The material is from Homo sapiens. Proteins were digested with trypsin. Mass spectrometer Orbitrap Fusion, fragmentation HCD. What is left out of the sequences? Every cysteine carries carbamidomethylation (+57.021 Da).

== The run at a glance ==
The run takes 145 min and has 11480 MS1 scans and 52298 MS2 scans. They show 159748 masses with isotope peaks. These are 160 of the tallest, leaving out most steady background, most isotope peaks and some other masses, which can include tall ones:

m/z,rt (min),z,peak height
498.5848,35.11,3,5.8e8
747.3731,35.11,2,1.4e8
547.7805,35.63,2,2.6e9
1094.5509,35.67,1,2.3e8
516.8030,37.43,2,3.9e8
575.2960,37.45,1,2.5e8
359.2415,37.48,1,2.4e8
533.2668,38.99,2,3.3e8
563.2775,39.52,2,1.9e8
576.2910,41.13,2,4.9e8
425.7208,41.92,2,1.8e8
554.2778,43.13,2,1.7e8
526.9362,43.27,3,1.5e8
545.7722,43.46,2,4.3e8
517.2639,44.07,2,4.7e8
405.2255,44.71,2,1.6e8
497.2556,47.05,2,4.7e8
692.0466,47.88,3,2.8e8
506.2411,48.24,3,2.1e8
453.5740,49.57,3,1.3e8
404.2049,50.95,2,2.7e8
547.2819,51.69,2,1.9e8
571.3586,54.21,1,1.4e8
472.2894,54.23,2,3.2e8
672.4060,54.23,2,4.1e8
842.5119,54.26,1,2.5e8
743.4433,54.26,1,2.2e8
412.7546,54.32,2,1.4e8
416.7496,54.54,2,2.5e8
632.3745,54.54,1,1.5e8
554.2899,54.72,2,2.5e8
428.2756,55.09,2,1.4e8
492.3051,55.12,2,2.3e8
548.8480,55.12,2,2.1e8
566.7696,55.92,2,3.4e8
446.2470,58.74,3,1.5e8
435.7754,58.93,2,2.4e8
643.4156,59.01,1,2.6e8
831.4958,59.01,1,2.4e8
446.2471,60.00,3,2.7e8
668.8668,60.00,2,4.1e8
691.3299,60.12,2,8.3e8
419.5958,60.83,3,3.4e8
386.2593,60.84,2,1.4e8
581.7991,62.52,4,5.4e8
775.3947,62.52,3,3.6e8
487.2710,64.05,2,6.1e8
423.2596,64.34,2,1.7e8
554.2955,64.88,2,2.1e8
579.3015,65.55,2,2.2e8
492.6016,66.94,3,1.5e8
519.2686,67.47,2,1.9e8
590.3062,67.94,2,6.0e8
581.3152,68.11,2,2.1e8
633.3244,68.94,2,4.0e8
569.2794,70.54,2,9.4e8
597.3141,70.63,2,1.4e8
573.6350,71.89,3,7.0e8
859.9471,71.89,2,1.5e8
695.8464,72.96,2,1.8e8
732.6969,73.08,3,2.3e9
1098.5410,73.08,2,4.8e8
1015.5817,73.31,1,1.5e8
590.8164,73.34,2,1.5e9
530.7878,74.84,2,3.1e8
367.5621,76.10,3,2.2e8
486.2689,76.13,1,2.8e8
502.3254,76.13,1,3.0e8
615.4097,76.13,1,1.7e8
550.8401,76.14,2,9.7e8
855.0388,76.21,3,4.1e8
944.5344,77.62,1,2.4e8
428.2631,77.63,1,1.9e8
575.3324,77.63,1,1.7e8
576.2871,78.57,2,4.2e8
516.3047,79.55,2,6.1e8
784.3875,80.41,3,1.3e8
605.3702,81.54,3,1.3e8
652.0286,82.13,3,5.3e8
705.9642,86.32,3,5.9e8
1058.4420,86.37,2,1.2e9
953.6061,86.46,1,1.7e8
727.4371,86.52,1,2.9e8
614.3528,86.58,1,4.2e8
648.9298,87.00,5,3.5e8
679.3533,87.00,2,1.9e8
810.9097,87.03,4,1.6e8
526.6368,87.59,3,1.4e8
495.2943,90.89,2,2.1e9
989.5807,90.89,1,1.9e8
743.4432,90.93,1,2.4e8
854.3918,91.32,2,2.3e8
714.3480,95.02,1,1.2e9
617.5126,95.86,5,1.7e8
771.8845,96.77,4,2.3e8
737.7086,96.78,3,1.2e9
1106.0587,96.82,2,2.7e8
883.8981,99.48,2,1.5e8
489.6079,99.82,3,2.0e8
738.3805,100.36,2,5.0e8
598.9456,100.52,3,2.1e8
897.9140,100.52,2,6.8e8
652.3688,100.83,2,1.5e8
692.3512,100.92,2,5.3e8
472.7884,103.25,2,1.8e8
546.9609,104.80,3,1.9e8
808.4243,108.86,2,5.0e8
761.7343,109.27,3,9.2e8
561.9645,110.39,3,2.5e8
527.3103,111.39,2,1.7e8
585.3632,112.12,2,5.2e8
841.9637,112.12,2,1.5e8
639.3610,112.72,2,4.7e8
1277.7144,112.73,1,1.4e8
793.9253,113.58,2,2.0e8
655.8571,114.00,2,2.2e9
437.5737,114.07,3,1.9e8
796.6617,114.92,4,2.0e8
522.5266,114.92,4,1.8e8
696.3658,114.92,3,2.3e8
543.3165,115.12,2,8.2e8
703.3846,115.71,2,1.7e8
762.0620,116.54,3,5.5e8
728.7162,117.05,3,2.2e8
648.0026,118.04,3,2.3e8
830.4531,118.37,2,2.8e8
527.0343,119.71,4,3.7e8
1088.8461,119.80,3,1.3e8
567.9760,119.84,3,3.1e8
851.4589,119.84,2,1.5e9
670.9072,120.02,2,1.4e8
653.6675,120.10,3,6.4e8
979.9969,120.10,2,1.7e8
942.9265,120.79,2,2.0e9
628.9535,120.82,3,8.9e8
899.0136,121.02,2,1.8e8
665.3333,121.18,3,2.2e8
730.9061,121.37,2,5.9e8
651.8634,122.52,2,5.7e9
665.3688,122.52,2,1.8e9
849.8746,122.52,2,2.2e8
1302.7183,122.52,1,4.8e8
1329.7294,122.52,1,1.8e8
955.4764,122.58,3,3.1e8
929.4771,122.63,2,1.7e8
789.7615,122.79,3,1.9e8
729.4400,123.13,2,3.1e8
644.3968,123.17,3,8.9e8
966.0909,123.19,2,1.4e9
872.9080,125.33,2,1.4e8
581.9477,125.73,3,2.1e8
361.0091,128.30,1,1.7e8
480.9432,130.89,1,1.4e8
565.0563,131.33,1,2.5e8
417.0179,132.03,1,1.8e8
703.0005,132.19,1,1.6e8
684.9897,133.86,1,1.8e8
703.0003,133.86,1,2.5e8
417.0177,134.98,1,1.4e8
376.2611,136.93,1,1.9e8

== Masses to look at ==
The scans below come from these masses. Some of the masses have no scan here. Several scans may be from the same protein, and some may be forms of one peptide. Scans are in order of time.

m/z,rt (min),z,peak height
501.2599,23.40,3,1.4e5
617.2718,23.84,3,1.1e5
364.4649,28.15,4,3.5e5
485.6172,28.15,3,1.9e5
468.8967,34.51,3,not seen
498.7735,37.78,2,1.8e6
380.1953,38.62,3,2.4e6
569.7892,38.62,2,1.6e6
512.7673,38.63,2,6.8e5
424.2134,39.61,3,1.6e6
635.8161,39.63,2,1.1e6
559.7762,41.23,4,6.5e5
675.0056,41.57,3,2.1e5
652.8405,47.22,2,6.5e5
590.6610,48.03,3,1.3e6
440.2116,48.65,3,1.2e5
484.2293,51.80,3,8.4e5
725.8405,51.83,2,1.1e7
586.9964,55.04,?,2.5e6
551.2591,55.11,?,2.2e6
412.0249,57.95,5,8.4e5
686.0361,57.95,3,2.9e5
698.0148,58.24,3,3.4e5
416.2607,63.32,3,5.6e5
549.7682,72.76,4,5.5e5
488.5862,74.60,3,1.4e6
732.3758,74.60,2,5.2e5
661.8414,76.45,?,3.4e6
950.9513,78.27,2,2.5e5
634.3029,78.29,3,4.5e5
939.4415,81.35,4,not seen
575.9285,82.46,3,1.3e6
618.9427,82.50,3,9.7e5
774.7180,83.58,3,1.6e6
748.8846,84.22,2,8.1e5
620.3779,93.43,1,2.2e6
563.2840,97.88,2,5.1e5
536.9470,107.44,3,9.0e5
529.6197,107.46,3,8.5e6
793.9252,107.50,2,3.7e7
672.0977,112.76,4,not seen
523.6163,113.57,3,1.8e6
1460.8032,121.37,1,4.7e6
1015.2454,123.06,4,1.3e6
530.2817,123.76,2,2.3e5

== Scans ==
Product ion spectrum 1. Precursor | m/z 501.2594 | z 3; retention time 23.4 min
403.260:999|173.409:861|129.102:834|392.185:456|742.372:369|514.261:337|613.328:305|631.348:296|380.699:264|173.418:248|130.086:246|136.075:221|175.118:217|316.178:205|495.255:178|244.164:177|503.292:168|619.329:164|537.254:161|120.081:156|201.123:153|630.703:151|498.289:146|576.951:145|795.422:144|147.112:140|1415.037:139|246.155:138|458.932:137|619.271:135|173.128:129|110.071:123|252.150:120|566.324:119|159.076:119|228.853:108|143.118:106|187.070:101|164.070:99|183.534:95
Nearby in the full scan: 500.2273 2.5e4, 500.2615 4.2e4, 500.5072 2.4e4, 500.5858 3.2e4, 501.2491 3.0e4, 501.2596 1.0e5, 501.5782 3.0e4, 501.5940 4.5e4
Labelled peaks: [(175.118, "y1"), (246.155, "y2"), (503.292, "y4"), (252.150, "y4^2"), (631.348, "y6"), (316.178, "y6^2"), (380.699, "y7^2"), (514.261, "b4"), (613.328, "b5"), (742.372, "b6"), (495.255, "precursor-H2O^3")]
Putative IDs:
1. REEVVEEGAKEAR [near certain]
Source protein: Microtubule-associated protein 1A (MAP1A, P78559)

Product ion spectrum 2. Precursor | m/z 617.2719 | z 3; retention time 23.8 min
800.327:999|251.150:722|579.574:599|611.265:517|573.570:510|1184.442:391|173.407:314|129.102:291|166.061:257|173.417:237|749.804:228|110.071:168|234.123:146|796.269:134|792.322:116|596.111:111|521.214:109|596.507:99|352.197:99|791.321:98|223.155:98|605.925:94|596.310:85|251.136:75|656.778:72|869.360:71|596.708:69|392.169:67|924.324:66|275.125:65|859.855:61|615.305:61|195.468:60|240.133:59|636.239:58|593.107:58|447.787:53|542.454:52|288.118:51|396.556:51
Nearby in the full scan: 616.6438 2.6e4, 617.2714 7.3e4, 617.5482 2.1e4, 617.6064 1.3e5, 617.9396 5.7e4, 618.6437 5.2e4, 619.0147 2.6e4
Labelled peaks: [(392.169, "y3"), (521.214, "y4"), (636.239, "y5"), (796.269, "y6"), (924.324, "y7"), (1184.442, "y9"), (656.778, "y10^2"), (749.804, "y12^2"), (800.327, "y13^2"), (579.574, "y14^3"), (251.150, "b2"), (352.197, "b3"), (791.321, "y13-H2O^2"), (859.855, "y14-H2O^2"), (223.155, "a2"), (611.265, "precursor-H2O^3"), (288.118, "internal TGE"), (110.071, "imm(H)")]
Putative IDs:
1. IHTGEKPYQCDECGR [near certain]
Source protein: Zinc finger protein 22 (ZNF22, P17026)

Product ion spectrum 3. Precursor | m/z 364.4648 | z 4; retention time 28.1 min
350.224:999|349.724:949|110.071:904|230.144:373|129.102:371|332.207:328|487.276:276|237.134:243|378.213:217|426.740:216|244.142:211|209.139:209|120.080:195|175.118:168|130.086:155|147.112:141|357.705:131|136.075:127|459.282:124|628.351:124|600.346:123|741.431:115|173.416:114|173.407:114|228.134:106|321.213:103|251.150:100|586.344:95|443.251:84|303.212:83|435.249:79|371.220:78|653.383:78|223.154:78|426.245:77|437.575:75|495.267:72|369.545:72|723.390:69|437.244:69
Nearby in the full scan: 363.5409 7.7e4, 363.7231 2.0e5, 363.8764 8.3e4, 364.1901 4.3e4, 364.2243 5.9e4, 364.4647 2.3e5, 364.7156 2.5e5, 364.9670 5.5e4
Labelled peaks: [(147.112, "y1"), (628.351, "y5"), (741.431, "y6"), (371.220, "y6^2"), (435.249, "y7^2"), (237.134, "b2"), (487.276, "b4"), (244.142, "b4^2"), (586.344, "b5"), (357.705, "b6^2"), (129.102, "y1-H2O"), (130.086, "y1-NH3"), (426.740, "y7-NH3^2"), (332.207, "b3-H2O"), (209.139, "a2"), (459.282, "a4"), (223.154, "internal LH-CO"), (228.134, "internal VQ"), (251.150, "internal LH"), (110.071, "imm(H)")]
Putative IDs:
1. HVLHVQLNRPNK [near certain]
Source protein: Delta(3,5)-Delta(2,4)-dienoyl-CoA isomerase, mitochondrial (ECH1, Q13011)

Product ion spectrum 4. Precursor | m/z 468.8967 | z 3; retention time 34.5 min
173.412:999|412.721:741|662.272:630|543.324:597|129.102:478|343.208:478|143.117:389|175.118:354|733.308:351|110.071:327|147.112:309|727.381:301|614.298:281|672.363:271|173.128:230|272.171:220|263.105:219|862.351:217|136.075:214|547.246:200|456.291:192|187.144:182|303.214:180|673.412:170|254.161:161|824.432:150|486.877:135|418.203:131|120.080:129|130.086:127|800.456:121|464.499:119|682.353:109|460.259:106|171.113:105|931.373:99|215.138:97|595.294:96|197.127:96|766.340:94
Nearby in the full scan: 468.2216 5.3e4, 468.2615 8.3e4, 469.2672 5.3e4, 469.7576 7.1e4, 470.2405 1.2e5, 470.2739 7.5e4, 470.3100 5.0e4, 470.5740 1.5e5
Labelled peaks: [(175.118, "y1"), (272.171, "y2"), (343.208, "y3"), (456.291, "y4"), (543.324, "y5"), (672.363, "y6"), (418.203, "b4"), (547.246, "b5"), (662.272, "b6"), (733.308, "b7"), (862.351, "b8"), (254.161, "y2-H2O"), (931.373, "b9-H2O")]
Putative IDs:
1. RSSSEDAESLAPR [near certain]
Source protein: La-related protein 7 (LARP7, Q4G0J3)

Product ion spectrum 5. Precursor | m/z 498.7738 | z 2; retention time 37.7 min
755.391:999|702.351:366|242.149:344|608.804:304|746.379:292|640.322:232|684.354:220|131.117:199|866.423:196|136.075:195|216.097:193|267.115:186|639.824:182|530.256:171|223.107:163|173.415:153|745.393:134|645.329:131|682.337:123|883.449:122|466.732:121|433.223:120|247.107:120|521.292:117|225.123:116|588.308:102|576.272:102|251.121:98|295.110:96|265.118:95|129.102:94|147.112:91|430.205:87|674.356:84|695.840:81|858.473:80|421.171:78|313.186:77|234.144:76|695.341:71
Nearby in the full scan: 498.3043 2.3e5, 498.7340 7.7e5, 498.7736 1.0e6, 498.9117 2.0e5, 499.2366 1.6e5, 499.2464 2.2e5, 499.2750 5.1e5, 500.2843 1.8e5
Labelled peaks: [(147.112, "y1"), (234.144, "y2"), (521.292, "y5"), (684.354, "y6"), (755.391, "y7"), (883.449, "y8"), (242.149, "b2"), (313.186, "b3"), (129.102, "y1-H2O"), (866.423, "y8-NH3"), (433.223, "y8-H2O^2"), (225.123, "b2-NH3"), (745.393, "b7-H2O"), (247.107, "internal YT-H2O"), (265.118, "internal YT"), (136.075, "imm(Y)")]
Putative IDs:
1. LQAYTSVSK [near certain]
Source protein: Nck-associated protein 1 (NCKAP1, Q9Y2A7)

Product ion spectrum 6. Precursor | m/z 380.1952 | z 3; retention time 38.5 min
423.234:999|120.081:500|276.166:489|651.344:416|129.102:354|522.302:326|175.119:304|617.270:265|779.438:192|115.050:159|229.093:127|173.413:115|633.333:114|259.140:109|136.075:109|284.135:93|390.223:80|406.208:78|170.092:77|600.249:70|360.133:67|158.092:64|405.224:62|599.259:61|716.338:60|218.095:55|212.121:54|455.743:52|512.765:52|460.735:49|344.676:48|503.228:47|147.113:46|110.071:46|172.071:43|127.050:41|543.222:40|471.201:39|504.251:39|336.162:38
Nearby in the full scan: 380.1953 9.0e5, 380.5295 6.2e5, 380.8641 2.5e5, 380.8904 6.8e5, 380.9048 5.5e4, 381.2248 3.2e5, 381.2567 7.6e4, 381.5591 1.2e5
Labelled peaks: [(175.119, "y1"), (276.166, "y2"), (423.234, "y3"), (212.121, "y3^2"), (522.302, "y4"), (651.344, "y5"), (779.438, "y6"), (390.223, "y6^2"), (455.743, "y7^2"), (512.765, "y8^2"), (115.050, "b2"), (229.093, "b3"), (360.133, "b4"), (617.270, "b6"), (716.338, "b7"), (158.092, "y1-NH3"), (259.140, "y2-NH3"), (405.224, "y3-H2O"), (406.208, "y3-NH3"), (633.333, "y5-H2O"), (504.251, "y8-NH3^2"), (471.201, "b5-NH3"), (599.259, "b6-H2O"), (600.249, "b6-NH3"), (172.071, "internal GN"), (503.228, "internal NMKE"), (120.081, "imm(F)")]
Putative IDs:
1. GGNMKEVFTR [near certain]
Source protein: Creatine kinase B-type (CKB, P12277)

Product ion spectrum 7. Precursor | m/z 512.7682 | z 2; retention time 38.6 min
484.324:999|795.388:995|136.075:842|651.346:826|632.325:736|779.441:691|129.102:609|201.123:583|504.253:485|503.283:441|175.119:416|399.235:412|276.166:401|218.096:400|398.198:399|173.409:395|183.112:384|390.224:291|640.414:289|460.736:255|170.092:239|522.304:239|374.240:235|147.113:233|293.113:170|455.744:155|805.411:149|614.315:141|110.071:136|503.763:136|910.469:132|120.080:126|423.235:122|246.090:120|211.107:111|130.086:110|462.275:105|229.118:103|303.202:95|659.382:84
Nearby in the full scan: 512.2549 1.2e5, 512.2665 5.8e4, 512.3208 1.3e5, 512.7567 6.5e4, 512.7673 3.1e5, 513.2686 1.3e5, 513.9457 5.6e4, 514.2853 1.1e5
Relative to scan 6, this peptide measures about 114.04 Da lighter. The two peak together, so the shorter may have broken off the longer in the ion source. Shared peaks include that scan's y1, y2, y3, y4, y5, y6, y6^2 and y7^2. Moved by the same mass: that scan's b4 to 246.090 (b2 here).
Labelled peaks: [(175.119, "y1"), (276.166, "y2"), (423.235, "y3"), (522.304, "y4"), (651.346, "y5"), (779.441, "y6"), (390.224, "y6^2"), (455.744, "y7^2"), (246.090, "b2"), (218.096, "a2"), (503.763, "precursor-H2O^2"), (504.253, "precursor-NH3^2"), (120.080, "imm(F)")]
Putative IDs:
1. NMKEVFTR [near certain]
Source protein: Creatine kinase B-type (CKB, P12277)

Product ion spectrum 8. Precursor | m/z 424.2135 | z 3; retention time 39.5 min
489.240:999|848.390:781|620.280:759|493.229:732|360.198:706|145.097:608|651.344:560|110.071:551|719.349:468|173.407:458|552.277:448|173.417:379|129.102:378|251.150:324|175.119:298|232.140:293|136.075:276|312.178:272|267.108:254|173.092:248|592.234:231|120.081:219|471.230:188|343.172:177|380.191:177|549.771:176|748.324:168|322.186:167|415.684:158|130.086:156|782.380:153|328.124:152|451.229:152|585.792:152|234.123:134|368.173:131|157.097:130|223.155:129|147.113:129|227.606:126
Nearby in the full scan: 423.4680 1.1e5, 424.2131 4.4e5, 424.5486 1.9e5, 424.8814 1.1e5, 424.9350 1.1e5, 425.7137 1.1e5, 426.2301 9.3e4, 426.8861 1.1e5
Labelled peaks: [(175.119, "y1"), (232.140, "y2"), (360.198, "y3"), (489.240, "y4"), (620.280, "y5"), (719.349, "y6"), (848.390, "y7"), (493.229, "y8^2"), (549.771, "y9^2"), (173.092, "b2"), (552.277, "b5"), (651.344, "b6"), (782.380, "b7"), (343.172, "y3-NH3"), (471.230, "y4-H2O"), (145.097, "a2"), (223.155, "internal IH-CO"), (251.150, "internal IH"), (267.108, "internal HE"), (322.186, "internal AIH"), (380.191, "internal IHE"), (451.229, "internal AIHE"), (110.071, "imm(H)")]
Putative IDs:
1. TAIHEVMEQGR [near certain]
Source protein: DNA replication licensing factor MCM3 (MCM3, P25205)

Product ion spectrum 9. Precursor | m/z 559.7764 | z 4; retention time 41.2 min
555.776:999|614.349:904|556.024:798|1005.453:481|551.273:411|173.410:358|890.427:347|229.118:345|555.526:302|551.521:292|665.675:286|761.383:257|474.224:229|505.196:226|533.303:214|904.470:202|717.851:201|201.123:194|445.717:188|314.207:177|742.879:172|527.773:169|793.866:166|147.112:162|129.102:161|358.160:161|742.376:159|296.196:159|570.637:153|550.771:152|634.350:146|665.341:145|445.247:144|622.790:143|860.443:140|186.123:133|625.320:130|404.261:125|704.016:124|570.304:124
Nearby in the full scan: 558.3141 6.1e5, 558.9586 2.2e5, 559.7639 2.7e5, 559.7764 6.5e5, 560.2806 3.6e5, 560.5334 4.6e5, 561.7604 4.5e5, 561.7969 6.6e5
Labelled peaks: [(147.112, "y1"), (404.261, "y3"), (533.303, "y4"), (634.350, "y5"), (625.320, "y11^2"), (742.376, "y13^2"), (570.304, "y15^3"), (129.102, "y1-H2O"), (570.637, "y15^3 isotope"), (742.879, "y13^2 isotope")]
Putative IDs:
1. [-17.0265]-QDGPM[+15.9949]PKPHSVSLNDTETRK [very likely]
Source protein: Vesicle-associated membrane protein-associated protein A (VAPA, Q9P0L0)

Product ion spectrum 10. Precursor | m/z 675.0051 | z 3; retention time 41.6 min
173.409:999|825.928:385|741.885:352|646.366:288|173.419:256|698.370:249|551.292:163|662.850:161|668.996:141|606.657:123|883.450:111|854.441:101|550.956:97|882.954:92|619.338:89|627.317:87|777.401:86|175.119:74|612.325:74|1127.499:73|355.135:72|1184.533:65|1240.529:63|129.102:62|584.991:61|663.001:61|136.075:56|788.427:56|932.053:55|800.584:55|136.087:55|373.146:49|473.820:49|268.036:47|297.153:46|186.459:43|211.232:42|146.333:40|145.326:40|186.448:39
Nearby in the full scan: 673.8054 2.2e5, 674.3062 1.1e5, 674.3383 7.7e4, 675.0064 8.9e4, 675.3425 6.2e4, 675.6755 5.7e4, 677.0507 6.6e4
Labelled peaks: [(175.119, "y1"), (619.338, "y12^2"), (662.850, "y13^2"), (698.370, "y14^2"), (741.885, "y15^2"), (777.401, "y16^2"), (825.928, "y17^2"), (854.441, "y18^2"), (882.954, "y19^2"), (373.146, "b6"), (355.135, "b6-H2O"), (668.996, "precursor-H2O^3"), (297.153, "internal GPAA"), (883.450, "y19^2 isotope")]
Putative IDs:
1. GSGGGGPASASGPAASESRPLPR [very likely]
Source protein: TAF6-like RNA polymerase II p300/CBP-associated factor-associated factor 65 kDa subunit 6L (TAF6L, Q9Y6J9)

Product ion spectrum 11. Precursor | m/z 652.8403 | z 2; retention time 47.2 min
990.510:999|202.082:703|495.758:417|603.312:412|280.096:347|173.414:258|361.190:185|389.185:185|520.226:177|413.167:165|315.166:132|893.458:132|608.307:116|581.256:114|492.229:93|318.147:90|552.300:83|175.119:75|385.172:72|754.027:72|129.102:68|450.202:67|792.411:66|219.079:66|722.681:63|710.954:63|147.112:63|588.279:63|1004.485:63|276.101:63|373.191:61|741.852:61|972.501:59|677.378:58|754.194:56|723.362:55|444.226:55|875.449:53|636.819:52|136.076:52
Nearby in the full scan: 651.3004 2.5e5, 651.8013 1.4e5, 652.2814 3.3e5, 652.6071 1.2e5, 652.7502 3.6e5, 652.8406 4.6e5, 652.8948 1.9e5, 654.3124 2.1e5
Labelled peaks: [(147.112, "y1"), (677.378, "y7"), (792.411, "y8"), (893.458, "y9"), (990.510, "y10"), (495.758, "y10^2"), (552.300, "y11^2"), (202.082, "b2"), (315.166, "b3"), (129.102, "y1-H2O"), (875.449, "y9-H2O"), (972.501, "y10-H2O"), (385.172, "internal PTDA")]
Putative IDs:
1. SNLPTDASTTAVK [near certain]
Source protein: Phosphatidylinositol 3,4,5-trisphosphate-dependent Rac exchanger 1 protein (PREX1, Q8TCU6)

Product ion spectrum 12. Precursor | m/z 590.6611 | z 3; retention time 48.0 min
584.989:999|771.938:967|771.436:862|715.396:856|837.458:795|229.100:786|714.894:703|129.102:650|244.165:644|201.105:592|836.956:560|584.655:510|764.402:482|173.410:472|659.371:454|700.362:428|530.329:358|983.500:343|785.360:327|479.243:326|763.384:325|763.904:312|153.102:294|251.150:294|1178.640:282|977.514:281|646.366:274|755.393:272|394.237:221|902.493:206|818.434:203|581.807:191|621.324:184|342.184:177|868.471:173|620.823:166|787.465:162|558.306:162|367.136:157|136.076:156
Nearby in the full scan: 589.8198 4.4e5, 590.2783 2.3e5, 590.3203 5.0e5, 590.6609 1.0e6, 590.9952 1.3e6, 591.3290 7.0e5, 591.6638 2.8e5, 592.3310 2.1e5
Labelled peaks: [(244.165, "y2"), (530.329, "y5"), (659.371, "y6"), (787.465, "y7"), (394.237, "y7^2"), (902.493, "y8"), (1178.640, "y10"), (646.366, "y11^2"), (714.894, "y12^2"), (771.436, "y13^2"), (836.956, "y14^2"), (558.306, "y14^3"), (229.100, "b2"), (342.184, "b3"), (479.243, "b4"), (755.393, "b6"), (868.471, "b7"), (983.500, "b8"), (620.823, "b10^2"), (763.904, "b13^2"), (129.102, "y1-H2O"), (201.105, "a2"), (584.655, "precursor-H2O^3"), (584.989, "precursor-NH3^3"), (251.150, "internal IH"), (136.076, "imm(Y)"), (621.324, "b10^2 isotope"), (715.396, "y12^2 isotope"), (764.402, "b13^2 isotope"), (771.938, "y13^2 isotope"), (837.458, "y14^2 isotope")]
Putative IDs:
1. PMIHIYLDKETGKPK [near certain]
Source protein: RNA-binding protein EWS (EWSR1, Q01844)

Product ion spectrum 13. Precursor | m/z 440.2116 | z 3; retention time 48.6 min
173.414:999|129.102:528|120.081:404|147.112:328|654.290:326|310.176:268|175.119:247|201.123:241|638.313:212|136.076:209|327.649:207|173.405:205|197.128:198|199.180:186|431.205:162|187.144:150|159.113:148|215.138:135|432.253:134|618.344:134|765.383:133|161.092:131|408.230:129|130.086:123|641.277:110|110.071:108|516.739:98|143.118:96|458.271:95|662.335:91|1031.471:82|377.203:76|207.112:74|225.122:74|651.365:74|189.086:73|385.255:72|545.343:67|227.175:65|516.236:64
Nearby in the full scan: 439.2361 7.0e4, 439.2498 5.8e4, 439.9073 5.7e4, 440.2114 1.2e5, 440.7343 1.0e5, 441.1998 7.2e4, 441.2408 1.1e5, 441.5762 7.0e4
Labelled peaks: [(147.112, "y1"), (310.176, "y2"), (641.277, "y5"), (1031.471, "y8"), (516.236, "y8^2"), (189.086, "b2"), (129.102, "y1-H2O"), (130.086, "y1-NH3"), (161.092, "a2"), (120.081, "imm(F)"), (136.076, "imm(Y)")]
Putative IDs:
1. TSVDFKDTDYK [near certain]
Source protein: Cytosolic purine 5'-nucleotidase (NT5C2, P49902)

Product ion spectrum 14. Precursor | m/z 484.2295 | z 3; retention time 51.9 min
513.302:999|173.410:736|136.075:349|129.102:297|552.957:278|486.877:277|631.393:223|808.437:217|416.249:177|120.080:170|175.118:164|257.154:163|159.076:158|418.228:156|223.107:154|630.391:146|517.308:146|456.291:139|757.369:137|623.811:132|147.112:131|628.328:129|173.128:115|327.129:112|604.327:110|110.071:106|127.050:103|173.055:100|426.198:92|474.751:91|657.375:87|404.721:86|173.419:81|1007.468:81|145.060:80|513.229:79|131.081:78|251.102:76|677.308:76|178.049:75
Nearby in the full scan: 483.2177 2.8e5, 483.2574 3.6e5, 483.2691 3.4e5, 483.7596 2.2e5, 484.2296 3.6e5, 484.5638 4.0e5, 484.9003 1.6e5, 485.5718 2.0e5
Labelled peaks: [(147.112, "y1"), (416.249, "y4"), (513.302, "y5"), (257.154, "y5^2"), (628.328, "y6"), (757.369, "y7"), (1007.468, "y9"), (173.055, "b2"), (129.102, "y1-H2O"), (327.129, "b4-H2O"), (426.198, "b5-H2O"), (513.229, "b6-H2O"), (145.060, "a2"), (136.075, "imm(Y)")]
Putative IDs:
1. GDATVSYEDPPTAK [near certain]
Source protein: RNA-binding protein EWS (EWSR1, Q01844)

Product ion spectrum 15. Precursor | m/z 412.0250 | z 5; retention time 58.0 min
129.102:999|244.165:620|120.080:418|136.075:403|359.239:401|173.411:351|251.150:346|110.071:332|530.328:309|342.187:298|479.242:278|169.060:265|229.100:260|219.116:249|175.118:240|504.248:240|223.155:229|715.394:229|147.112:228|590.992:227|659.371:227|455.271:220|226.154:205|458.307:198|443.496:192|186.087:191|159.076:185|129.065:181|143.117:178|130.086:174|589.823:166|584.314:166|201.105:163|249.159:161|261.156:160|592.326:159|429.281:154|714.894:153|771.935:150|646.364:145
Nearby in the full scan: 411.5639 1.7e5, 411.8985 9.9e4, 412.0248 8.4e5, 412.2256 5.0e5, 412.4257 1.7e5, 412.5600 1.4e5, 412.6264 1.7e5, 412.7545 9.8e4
Compared with scan 12, this peptide measures about 286.13 Da heavier. Recurring here: that scan's y2, y5, y6, y11^2 and y12^2.
Labelled peaks: [(147.112, "y1"), (244.165, "y2"), (429.281, "y4"), (530.328, "y5"), (659.371, "y6"), (589.823, "y10^2"), (646.364, "y11^2"), (714.894, "y12^2"), (159.076, "b2"), (129.102, "y1-H2O"), (130.086, "y1-NH3"), (226.154, "y2-H2O"), (479.242, "internal PMIH"), (592.326, "internal PMIHI"), (110.071, "imm(H)"), (136.075, "imm(Y)"), (715.394, "y12^2 isotope")]
Putative IDs:
1. TGQPMIHIYLDKETGKPK [near certain]
Source protein: RNA-binding protein EWS (EWSR1, Q01844)

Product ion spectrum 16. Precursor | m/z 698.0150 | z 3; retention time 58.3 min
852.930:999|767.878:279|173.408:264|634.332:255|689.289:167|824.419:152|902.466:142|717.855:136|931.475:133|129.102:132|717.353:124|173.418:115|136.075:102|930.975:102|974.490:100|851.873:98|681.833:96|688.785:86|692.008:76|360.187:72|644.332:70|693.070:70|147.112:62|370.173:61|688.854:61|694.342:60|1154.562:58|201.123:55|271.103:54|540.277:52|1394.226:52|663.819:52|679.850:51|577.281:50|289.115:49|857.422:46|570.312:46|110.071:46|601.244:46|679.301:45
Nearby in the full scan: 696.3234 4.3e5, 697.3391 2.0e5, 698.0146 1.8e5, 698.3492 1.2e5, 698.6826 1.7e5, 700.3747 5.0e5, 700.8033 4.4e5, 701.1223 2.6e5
Labelled peaks: [(681.833, "y12^2"), (717.353, "y13^2"), (767.878, "y14^2"), (824.419, "y15^2"), (852.930, "y16^2"), (902.466, "y17^2"), (930.975, "y18^2"), (974.490, "y19^2"), (289.115, "b4"), (857.422, "y7-H2O"), (271.103, "b4-H2O"), (370.173, "b5-H2O"), (540.277, "b7-H2O"), (692.008, "precursor-H2O^3"), (201.123, "internal VT"), (717.855, "y13^2 isotope"), (931.475, "y18^2 isotope")]
Putative IDs:
1. GSSGVGLTAAVTTDQETGERR [very likely]
Source protein: DNA replication licensing factor MCM3 (MCM3, P25205)

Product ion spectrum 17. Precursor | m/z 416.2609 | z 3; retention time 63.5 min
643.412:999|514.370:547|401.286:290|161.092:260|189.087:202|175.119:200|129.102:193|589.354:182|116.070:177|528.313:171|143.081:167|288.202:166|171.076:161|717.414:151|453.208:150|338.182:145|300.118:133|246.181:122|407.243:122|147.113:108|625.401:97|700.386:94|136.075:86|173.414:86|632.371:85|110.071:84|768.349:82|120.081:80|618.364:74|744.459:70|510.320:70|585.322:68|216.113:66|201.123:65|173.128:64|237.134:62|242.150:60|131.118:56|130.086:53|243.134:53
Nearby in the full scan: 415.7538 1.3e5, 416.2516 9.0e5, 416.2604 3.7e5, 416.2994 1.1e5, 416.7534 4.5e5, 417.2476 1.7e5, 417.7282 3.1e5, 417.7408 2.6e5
Labelled peaks: [(147.113, "y1"), (528.313, "y5"), (510.320, "y9^2"), (129.102, "y1-H2O"), (130.086, "y1-NH3"), (589.354, "b6-NH3"), (110.071, "imm(H)")]
Putative IDs:
1. AGVHIKLPNLGK [very likely]
Source protein: Creatine kinase B-type (CKB, P12277)

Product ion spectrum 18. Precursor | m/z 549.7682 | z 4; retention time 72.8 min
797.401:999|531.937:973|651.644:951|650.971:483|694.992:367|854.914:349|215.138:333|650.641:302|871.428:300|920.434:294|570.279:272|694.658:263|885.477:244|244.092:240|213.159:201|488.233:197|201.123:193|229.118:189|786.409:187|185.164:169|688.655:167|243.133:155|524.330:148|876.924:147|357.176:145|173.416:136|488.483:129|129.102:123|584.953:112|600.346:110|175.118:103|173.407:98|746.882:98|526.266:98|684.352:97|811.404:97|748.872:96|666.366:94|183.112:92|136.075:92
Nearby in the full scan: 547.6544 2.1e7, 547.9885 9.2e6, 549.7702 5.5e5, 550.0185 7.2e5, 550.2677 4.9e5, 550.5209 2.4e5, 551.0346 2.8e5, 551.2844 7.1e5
Labelled peaks: [(175.118, "y1"), (524.330, "y4"), (684.352, "y11^2"), (748.872, "y12^2"), (797.401, "y13^2"), (531.937, "y13^3"), (854.914, "y14^2"), (570.279, "y14^3"), (920.434, "y15^2"), (694.992, "y17^3"), (229.118, "b2"), (357.176, "b3"), (201.123, "a2"), (185.164, "internal VL-CO"), (213.159, "internal VL"), (215.138, "internal EI-CO"), (243.133, "internal EI"), (244.092, "internal DQ")]
Putative IDs:
1. LDQMDPEQDREISDHVLR [near certain]
Source protein: DNA replication licensing factor MCM3 (MCM3, P25205)

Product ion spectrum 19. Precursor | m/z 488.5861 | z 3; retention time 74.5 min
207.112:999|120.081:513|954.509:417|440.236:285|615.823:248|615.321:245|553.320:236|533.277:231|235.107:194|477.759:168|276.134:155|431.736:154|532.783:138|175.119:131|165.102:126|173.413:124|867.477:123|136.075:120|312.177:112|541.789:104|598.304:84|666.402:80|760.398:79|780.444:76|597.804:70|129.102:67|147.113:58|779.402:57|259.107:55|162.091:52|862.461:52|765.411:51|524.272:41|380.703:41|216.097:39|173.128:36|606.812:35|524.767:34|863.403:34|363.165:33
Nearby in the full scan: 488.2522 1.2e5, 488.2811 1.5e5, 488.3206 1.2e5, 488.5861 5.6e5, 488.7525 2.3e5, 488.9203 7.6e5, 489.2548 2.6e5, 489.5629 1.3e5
Labelled peaks: [(175.119, "y1"), (312.177, "y2"), (440.236, "y3"), (553.320, "y4"), (666.402, "y5"), (780.444, "y6"), (867.477, "y7"), (954.509, "y8"), (477.759, "y8^2"), (541.789, "y9^2"), (615.321, "y10^2"), (235.107, "b2"), (532.783, "y9-H2O^2"), (533.277, "y9-NH3^2"), (606.812, "y10-NH3^2"), (207.112, "a2"), (216.097, "internal QS"), (276.134, "internal FQ"), (363.165, "internal FQS"), (120.081, "imm(F)"), (615.823, "y10^2 isotope")]
Putative IDs:
1. SFFQSSNLIQHR [near certain]
Source protein: Zinc finger protein 22 (ZNF22, P17026)

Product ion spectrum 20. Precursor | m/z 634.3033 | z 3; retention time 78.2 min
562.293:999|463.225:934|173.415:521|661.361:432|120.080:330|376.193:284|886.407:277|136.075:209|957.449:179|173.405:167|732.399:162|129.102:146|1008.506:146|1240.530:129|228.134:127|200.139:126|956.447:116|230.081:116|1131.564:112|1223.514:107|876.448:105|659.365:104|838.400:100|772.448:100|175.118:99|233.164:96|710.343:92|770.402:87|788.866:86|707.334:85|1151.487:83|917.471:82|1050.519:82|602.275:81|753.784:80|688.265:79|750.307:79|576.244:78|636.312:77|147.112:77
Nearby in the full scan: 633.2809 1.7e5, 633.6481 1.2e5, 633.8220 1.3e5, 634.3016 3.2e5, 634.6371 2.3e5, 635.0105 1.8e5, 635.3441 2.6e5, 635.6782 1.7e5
Labelled peaks: [(147.112, "y1"), (562.293, "y5"), (659.365, "y6"), (772.448, "y7"), (129.102, "y1-H2O")]
Putative IDs:
1. [-17.0265]-QAQREAEMDSIPMGLNK [very likely]
Source protein: ATP-dependent RNA helicase DHX8 (DHX8, Q14562)

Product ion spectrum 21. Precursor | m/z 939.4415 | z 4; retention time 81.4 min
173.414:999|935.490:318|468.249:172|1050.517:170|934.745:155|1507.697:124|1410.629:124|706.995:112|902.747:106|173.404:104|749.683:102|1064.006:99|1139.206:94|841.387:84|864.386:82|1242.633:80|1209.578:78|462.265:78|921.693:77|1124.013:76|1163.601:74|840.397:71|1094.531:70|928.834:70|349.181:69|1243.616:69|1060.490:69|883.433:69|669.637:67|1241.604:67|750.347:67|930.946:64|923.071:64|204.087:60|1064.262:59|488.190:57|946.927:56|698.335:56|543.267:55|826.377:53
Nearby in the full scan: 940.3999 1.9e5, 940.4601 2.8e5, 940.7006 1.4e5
Labelled peaks: [(349.181, "y3"), (462.265, "y4"), (935.490, "y8"), (468.249, "y8^2"), (1050.517, "y9"), (1163.601, "y10"), (1507.697, "y14"), (543.267, "b5"), (840.397, "b15^2"), (706.995, "b19^3"), (1124.013, "b20^2"), (749.683, "b20^3"), (864.386, "b24^3")]
Putative IDs:
1. HGGYKPSDEHKTDLNPDNLQGGDDLDPNYVLSSR selected as M+1 [long shot]
2. HGGYKPSDEHKTDLN[+0.9840]PDNLQGGDDLDPNYVLSSR [long shot]
3. HGGYKPSDEHKTDLNPDN[+0.9840]LQGGDDLDPNYVLSSR [long shot]
Source protein: Creatine kinase B-type (CKB, P12277), if the peptide is right

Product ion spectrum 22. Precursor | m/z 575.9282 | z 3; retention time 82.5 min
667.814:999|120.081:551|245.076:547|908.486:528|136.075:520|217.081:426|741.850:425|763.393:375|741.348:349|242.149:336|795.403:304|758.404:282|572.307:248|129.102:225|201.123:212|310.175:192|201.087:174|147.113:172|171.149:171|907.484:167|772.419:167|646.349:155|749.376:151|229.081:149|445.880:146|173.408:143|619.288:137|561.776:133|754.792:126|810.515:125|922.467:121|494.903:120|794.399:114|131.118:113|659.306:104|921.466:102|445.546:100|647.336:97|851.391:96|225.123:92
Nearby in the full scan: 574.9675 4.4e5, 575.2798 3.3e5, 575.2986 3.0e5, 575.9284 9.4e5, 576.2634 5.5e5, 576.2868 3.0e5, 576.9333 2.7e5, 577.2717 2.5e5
Labelled peaks: [(147.113, "y1"), (851.391, "y7"), (561.776, "y10^2"), (619.288, "y11^2"), (667.814, "y12^2"), (445.546, "y12^3"), (741.348, "y13^2"), (245.076, "b2"), (129.102, "y1-H2O"), (201.123, "y2-NH3"), (659.306, "y12-NH3^2"), (217.081, "a2"), (120.081, "imm(F)"), (445.880, "y12^3 isotope"), (741.850, "y13^2 isotope")]
Putative IDs:
1. DEFPDLSAHNNHMAK [very likely]
Source protein: Creatine kinase B-type (CKB, P12277)

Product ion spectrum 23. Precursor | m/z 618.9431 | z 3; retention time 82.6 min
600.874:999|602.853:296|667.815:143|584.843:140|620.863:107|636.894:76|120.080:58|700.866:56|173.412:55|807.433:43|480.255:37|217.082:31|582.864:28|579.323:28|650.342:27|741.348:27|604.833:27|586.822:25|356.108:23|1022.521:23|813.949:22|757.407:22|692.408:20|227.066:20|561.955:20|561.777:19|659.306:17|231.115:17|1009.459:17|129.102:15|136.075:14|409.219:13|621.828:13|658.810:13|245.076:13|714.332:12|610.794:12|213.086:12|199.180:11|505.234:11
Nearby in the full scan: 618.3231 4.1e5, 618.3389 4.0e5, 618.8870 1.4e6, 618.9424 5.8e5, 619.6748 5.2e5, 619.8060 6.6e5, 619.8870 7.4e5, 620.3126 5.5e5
Relative to scan 22, the neutral mass is about 129.04 Da heavier. Shared peaks include that scan's y10^2, y12^2 and y13^2.
Labelled peaks: [(714.332, "y6"), (1009.459, "y9"), (505.234, "y9^2"), (561.777, "y10^2"), (667.815, "y12^2"), (741.348, "y13^2"), (245.076, "b2"), (129.102, "y1-H2O"), (658.810, "y12-H2O^2"), (659.306, "y12-NH3^2"), (227.066, "b2-H2O"), (356.108, "b3-H2O"), (217.082, "a2"), (120.080, "imm(F)")]
Putative IDs:
1. EDEFPDLSAHNNHMAK [very likely]
Source protein: Creatine kinase B-type (CKB, P12277)

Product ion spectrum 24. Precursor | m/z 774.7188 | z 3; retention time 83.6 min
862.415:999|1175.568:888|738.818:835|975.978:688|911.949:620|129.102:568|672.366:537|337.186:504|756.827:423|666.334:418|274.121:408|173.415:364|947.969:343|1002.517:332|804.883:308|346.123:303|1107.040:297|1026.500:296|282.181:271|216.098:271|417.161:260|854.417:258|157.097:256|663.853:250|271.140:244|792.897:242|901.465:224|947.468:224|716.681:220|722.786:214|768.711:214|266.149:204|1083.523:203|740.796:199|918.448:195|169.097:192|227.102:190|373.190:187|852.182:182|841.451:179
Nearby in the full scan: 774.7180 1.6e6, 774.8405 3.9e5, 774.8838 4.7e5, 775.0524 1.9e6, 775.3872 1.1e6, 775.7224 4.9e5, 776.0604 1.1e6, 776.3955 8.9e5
Labelled peaks: [(862.415, "y15^2"), (911.949, "y16^2"), (947.468, "y17^2"), (975.978, "y18^2"), (1026.500, "y19^2"), (1083.523, "y20^2"), (157.097, "b2"), (271.140, "b3"), (227.102, "y2-NH3"), (129.102, "a2"), (768.711, "precursor-H2O^3"), (947.969, "y17^2 isotope")]
Putative IDs:
1. GVNTGAVGSYIYDRDPEGKVQP [very likely]
Source protein: Cysteine-rich protein 2 (CRIP2, P52943)

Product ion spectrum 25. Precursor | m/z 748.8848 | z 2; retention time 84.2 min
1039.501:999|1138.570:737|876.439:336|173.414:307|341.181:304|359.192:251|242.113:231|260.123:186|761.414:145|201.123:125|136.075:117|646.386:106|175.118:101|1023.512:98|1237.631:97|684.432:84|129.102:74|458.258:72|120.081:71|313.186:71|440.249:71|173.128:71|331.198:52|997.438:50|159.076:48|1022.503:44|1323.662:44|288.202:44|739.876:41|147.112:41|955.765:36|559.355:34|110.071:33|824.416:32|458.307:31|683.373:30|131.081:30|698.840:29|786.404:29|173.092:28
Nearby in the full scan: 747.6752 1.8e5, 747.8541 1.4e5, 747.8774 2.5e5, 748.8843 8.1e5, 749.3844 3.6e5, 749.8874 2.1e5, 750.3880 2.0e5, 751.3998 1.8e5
Labelled peaks: [(175.118, "y1"), (288.202, "y2"), (458.307, "y4"), (559.355, "y5"), (646.386, "y6"), (761.414, "y7"), (876.439, "y8"), (1039.501, "y9"), (1138.570, "y10"), (1237.631, "y11"), (159.076, "b2"), (260.123, "b3"), (359.192, "b4"), (458.258, "b5"), (242.113, "b3-H2O"), (341.181, "b4-H2O"), (440.249, "b5-H2O"), (131.081, "a2"), (331.198, "a4"), (739.876, "precursor-H2O^2"), (173.092, "internal AT"), (173.128, "internal TV-CO"), (201.123, "internal TV"), (136.075, "imm(Y)")]
Putative IDs:
1. SATVVYDDSTGLIR [near certain]
Source protein: Glutamate receptor ionotropic, kainate 3 (GRIK3, Q13003)

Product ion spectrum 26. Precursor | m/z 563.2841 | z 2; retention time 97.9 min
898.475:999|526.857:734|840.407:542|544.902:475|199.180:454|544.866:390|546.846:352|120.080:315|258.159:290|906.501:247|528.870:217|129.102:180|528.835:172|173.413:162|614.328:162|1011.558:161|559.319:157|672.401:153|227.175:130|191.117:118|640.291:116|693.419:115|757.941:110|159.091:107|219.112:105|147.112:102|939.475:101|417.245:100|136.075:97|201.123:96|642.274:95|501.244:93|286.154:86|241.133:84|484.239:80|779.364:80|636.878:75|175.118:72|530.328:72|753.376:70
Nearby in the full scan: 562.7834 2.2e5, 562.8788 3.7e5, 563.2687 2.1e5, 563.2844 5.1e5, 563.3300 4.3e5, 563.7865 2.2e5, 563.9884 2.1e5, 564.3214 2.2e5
Labelled peaks: [(147.112, "y1"), (640.291, "y6"), (753.376, "y7"), (840.407, "y8"), (939.475, "y9"), (286.154, "b2"), (129.102, "y1-H2O"), (258.159, "a2"), (120.080, "imm(F)"), (159.091, "imm(W)")]
Putative IDs:
1. WVSIFSSDGK [near certain]
Source protein: Tripartite motif-containing protein 2 (TRIM2, Q9C040)

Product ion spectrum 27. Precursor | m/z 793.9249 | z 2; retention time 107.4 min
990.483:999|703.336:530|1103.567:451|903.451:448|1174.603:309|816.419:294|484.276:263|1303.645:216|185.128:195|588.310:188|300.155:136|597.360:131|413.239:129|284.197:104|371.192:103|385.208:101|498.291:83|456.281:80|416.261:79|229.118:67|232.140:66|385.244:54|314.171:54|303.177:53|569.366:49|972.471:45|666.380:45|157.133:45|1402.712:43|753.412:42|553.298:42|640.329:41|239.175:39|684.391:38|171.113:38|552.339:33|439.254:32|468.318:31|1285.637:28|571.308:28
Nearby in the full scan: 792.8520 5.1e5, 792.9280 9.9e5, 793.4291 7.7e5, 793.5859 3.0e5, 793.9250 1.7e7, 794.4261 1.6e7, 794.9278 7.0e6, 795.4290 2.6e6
Labelled peaks: [(232.140, "y2"), (303.177, "y3"), (416.261, "y4"), (588.310, "y6"), (703.336, "y7"), (816.419, "y8"), (903.451, "y9"), (990.483, "y10"), (1103.567, "y11"), (1174.603, "y12"), (1303.645, "y13"), (1402.712, "y14"), (185.128, "b2"), (284.197, "b3"), (413.239, "b4"), (484.276, "b5"), (597.360, "b6"), (684.391, "b7"), (972.471, "y10-H2O"), (1285.637, "y13-H2O"), (666.380, "b7-H2O"), (753.412, "b8-H2O"), (157.133, "a2"), (385.244, "a4"), (456.281, "a5"), (569.366, "a6"), (171.113, "internal AV"), (229.118, "internal VE"), (300.155, "internal AVE"), (314.171, "internal EAL"), (371.192, "internal AVEA")]
Putative IDs:
1. LAVEALSSLDGDLAGR [near certain]
Source protein: Creatine kinase B-type (CKB, P12277)

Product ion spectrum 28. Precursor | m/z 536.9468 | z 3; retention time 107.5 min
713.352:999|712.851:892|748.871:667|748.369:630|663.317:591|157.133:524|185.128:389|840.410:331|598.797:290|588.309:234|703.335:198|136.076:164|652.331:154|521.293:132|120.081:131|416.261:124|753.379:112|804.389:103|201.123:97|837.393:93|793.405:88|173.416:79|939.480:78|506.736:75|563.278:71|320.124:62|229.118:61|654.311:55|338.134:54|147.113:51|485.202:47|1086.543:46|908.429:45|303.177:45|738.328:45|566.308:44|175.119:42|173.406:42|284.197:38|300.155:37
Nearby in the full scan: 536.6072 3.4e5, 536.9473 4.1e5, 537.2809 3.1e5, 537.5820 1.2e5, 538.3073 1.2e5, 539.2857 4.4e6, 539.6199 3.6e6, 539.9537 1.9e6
Labelled peaks: no ion series assigned
Putative IDs: not identified

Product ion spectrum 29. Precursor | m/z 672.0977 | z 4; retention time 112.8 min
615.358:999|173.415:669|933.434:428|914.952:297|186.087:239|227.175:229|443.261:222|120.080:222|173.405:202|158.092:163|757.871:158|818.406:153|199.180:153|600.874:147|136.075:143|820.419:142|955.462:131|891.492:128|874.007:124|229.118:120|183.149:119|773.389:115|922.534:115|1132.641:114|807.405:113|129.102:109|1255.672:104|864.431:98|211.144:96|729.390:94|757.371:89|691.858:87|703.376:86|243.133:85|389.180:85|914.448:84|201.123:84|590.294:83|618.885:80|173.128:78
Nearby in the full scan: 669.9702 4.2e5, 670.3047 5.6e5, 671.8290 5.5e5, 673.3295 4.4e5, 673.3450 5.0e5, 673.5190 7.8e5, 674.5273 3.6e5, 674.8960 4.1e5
Labelled peaks: [(443.261, "y4"), (590.294, "y5"), (703.376, "y6"), (818.406, "y7"), (933.434, "y8"), (914.952, "y16^2"), (227.175, "b2"), (729.390, "b6"), (1255.672, "b10"), (820.419, "b14^2"), (129.102, "y1-H2O"), (199.180, "a2")]
Putative IDs:
1. LLIEMEQRLEQGQAIDDLM[+15.9949]PAQK [very likely]
Source protein: Creatine kinase B-type (CKB, P12277)

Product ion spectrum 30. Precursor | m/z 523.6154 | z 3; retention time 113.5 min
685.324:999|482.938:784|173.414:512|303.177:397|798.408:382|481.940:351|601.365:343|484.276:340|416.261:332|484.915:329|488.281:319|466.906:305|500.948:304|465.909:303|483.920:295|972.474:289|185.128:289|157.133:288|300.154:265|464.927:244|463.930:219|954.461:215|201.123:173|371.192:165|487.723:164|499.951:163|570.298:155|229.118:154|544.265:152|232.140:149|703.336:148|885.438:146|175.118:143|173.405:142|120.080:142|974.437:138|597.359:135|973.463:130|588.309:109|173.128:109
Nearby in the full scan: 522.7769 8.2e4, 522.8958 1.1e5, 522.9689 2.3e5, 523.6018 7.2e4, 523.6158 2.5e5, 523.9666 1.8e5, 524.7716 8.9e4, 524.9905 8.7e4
Compared with scan 27, this peptide measures about 18.01 Da lighter. The peaks in common include scan 27's b2, b5, b6, y2, y3, y4 and y6. Moved by the same mass: that scan's y7 to 685.324, y8 to 798.408, y9 to 885.438, y10 to 972.474.
Labelled peaks: [(175.118, "y1"), (232.140, "y2"), (303.177, "y3"), (416.261, "y4"), (588.309, "y6"), (685.324, "y7"), (798.408, "y8"), (885.438, "y9"), (972.474, "y10"), (185.128, "b2"), (484.276, "b5"), (597.359, "b6"), (570.298, "y6-H2O"), (954.461, "y10-H2O"), (157.133, "a2"), (173.128, "internal LS-CO"), (201.123, "internal LS"), (229.118, "internal VE"), (300.154, "internal AVE"), (371.192, "internal AVEA")]
Putative IDs:
1. LAVEALSSLD[-18.0106]GDLAGR [toss-up]
2. LAVEALSSLDGD[-18.0106]LAGR [long shot]
These differ only in where the modification sits.
Source protein: Creatine kinase B-type (CKB, P12277)

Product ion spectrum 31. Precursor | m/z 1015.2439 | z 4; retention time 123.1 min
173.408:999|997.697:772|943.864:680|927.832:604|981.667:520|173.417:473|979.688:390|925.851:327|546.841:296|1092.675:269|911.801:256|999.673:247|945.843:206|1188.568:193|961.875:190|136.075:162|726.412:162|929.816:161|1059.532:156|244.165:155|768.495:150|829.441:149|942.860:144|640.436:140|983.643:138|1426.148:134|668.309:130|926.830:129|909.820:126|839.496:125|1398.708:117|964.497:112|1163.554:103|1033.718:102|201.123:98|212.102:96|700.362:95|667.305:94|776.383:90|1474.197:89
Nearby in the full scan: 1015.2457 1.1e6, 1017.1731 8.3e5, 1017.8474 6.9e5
Labelled peaks: [(829.441, "y7"), (1059.532, "y9"), (1188.568, "y10"), (1398.708, "y12"), (1163.554, "y20^2"), (964.497, "b9"), (776.383, "b7-H2O"), (136.075, "imm(Y)")]
Putative IDs:
1. YSDLTTLVAFPSSSVYPTKDEENNPLETEYGLSVYK selected as M+1 [toss-up]
Source protein: DNA replication licensing factor MCM3 (MCM3, P25205), if the peptide is right

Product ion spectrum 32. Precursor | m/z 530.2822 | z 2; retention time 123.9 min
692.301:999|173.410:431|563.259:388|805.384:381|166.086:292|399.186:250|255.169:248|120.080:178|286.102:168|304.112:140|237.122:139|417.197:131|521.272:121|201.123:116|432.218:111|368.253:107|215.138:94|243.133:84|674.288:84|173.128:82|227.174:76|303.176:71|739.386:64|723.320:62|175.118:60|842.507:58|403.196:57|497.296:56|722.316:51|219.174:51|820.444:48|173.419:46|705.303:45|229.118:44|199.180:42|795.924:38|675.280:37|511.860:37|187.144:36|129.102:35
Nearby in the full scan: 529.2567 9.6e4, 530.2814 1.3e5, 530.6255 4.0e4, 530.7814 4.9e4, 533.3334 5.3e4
Labelled peaks: [(175.118, "y1"), (303.176, "y2"), (432.218, "y3"), (563.259, "y4"), (692.301, "y5"), (805.384, "y6"), (403.196, "y6^2"), (255.169, "b2"), (368.253, "b3"), (497.296, "b4"), (674.288, "y5-H2O"), (675.280, "y5-NH3"), (227.174, "a2"), (521.272, "precursor-H2O^2"), (215.138, "internal IE-CO"), (243.133, "internal IE")]
Putative IDs:
1. [+27.9949]-LLIEMEQR [very likely]
Source protein: Creatine kinase B-type (CKB, P12277)

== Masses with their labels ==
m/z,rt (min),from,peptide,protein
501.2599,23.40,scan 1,REEVVEEGAKEAR,MAP1A
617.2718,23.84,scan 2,IHTGEKPYQCDECGR,ZNF22
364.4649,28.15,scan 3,HVLHVQLNRPNK,ECH1
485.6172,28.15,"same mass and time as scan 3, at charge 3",HVLHVQLNRPNK,ECH1
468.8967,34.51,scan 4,RSSSEDAESLAPR,LARP7
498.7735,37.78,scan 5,LQAYTSVSK,NCKAP1
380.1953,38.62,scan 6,GGNMKEVFTR,CKB
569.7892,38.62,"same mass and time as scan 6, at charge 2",GGNMKEVFTR,CKB
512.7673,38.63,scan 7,NMKEVFTR,CKB
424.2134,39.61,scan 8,TAIHEVMEQGR,MCM3
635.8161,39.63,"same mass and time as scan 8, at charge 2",TAIHEVMEQGR,MCM3
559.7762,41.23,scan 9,[-17.0265]-QDGPM[+15.9949]PKPHSVSLNDTETRK,VAPA
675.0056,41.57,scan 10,GSGGGGPASASGPAASESRPLPR,TAF6L
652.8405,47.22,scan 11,SNLPTDASTTAVK,PREX1
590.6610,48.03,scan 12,PMIHIYLDKETGKPK,EWSR1
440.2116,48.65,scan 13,TSVDFKDTDYK,NT5C2
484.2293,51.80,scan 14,GDATVSYEDPPTAK,EWSR1
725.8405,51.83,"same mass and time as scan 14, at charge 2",GDATVSYEDPPTAK,EWSR1
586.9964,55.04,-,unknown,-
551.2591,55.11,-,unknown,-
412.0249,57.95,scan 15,TGQPMIHIYLDKETGKPK,EWSR1
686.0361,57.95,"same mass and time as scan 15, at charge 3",TGQPMIHIYLDKETGKPK,EWSR1
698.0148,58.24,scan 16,GSSGVGLTAAVTTDQETGERR,MCM3
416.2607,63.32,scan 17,AGVHIKLPNLGK,CKB
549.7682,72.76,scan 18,LDQMDPEQDREISDHVLR,MCM3
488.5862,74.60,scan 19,SFFQSSNLIQHR,ZNF22
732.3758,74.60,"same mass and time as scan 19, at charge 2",SFFQSSNLIQHR,ZNF22
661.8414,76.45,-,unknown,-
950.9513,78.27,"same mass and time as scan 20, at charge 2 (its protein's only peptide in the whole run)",[-17.0265]-QAQREAEMDSIPMGLNK,DHX8 (rests on one peptide)
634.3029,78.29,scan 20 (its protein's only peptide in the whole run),[-17.0265]-QAQREAEMDSIPMGLNK,DHX8 (rests on one peptide)
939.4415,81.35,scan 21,HGGYKPSDEHKTDLNPDNLQGGDDLDPNYVLSSR selected as M+1 (only a guess),"CKB, if the peptide is right"
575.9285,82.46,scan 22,DEFPDLSAHNNHMAK,CKB
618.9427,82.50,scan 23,EDEFPDLSAHNNHMAK,CKB
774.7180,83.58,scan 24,GVNTGAVGSYIYDRDPEGKVQP,CRIP2
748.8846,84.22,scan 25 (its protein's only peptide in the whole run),SATVVYDDSTGLIR,GRIK3 (rests on one peptide)
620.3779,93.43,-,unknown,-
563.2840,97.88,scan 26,WVSIFSSDGK,TRIM2
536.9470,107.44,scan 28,unknown,-
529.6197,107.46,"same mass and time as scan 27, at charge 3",LAVEALSSLDGDLAGR,CKB
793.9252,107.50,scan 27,LAVEALSSLDGDLAGR,CKB
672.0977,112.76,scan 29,LLIEMEQRLEQGQAIDDLM[+15.9949]PAQK,CKB
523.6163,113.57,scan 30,LAVEALSSLD[-18.0106]GDLAGR (site uncertain),CKB
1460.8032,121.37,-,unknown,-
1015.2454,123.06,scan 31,YSDLTTLVAFPSSSVYPTKDEENNPLETEYGLSVYK selected as M+1 (only a guess),"MCM3, if the peptide is right"
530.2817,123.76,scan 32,[+27.9949]-LLIEMEQR,CKB

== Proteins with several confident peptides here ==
- Scans 2 and 19: 2 peptides of Zinc finger protein 22 (ZNF22, P17026). These scans cover residues 91-102 and 132-146 of its 224 residues.
- Scans 6, 7, 17, 22, 23, 27, 29, 30 and 32: 8 peptides of Creatine kinase B-type (CKB, P12277). These scans cover residues 17-32, 157-172, 243-252, 293-304 and 359-381 of its 381 residues. Scan 21 may belong here too.
- Scans 8, 16 and 18: 3 peptides of DNA replication licensing factor MCM3 (MCM3, P25205). These scans cover residues 372-392, 420-430 and 486-503 of its 808 residues. Scan 31 may belong here too.
- Scans 12, 14 and 15: 3 peptides of RNA-binding protein EWS (EWSR1, Q01844). These scans cover residues 393-424 of its 656 residues.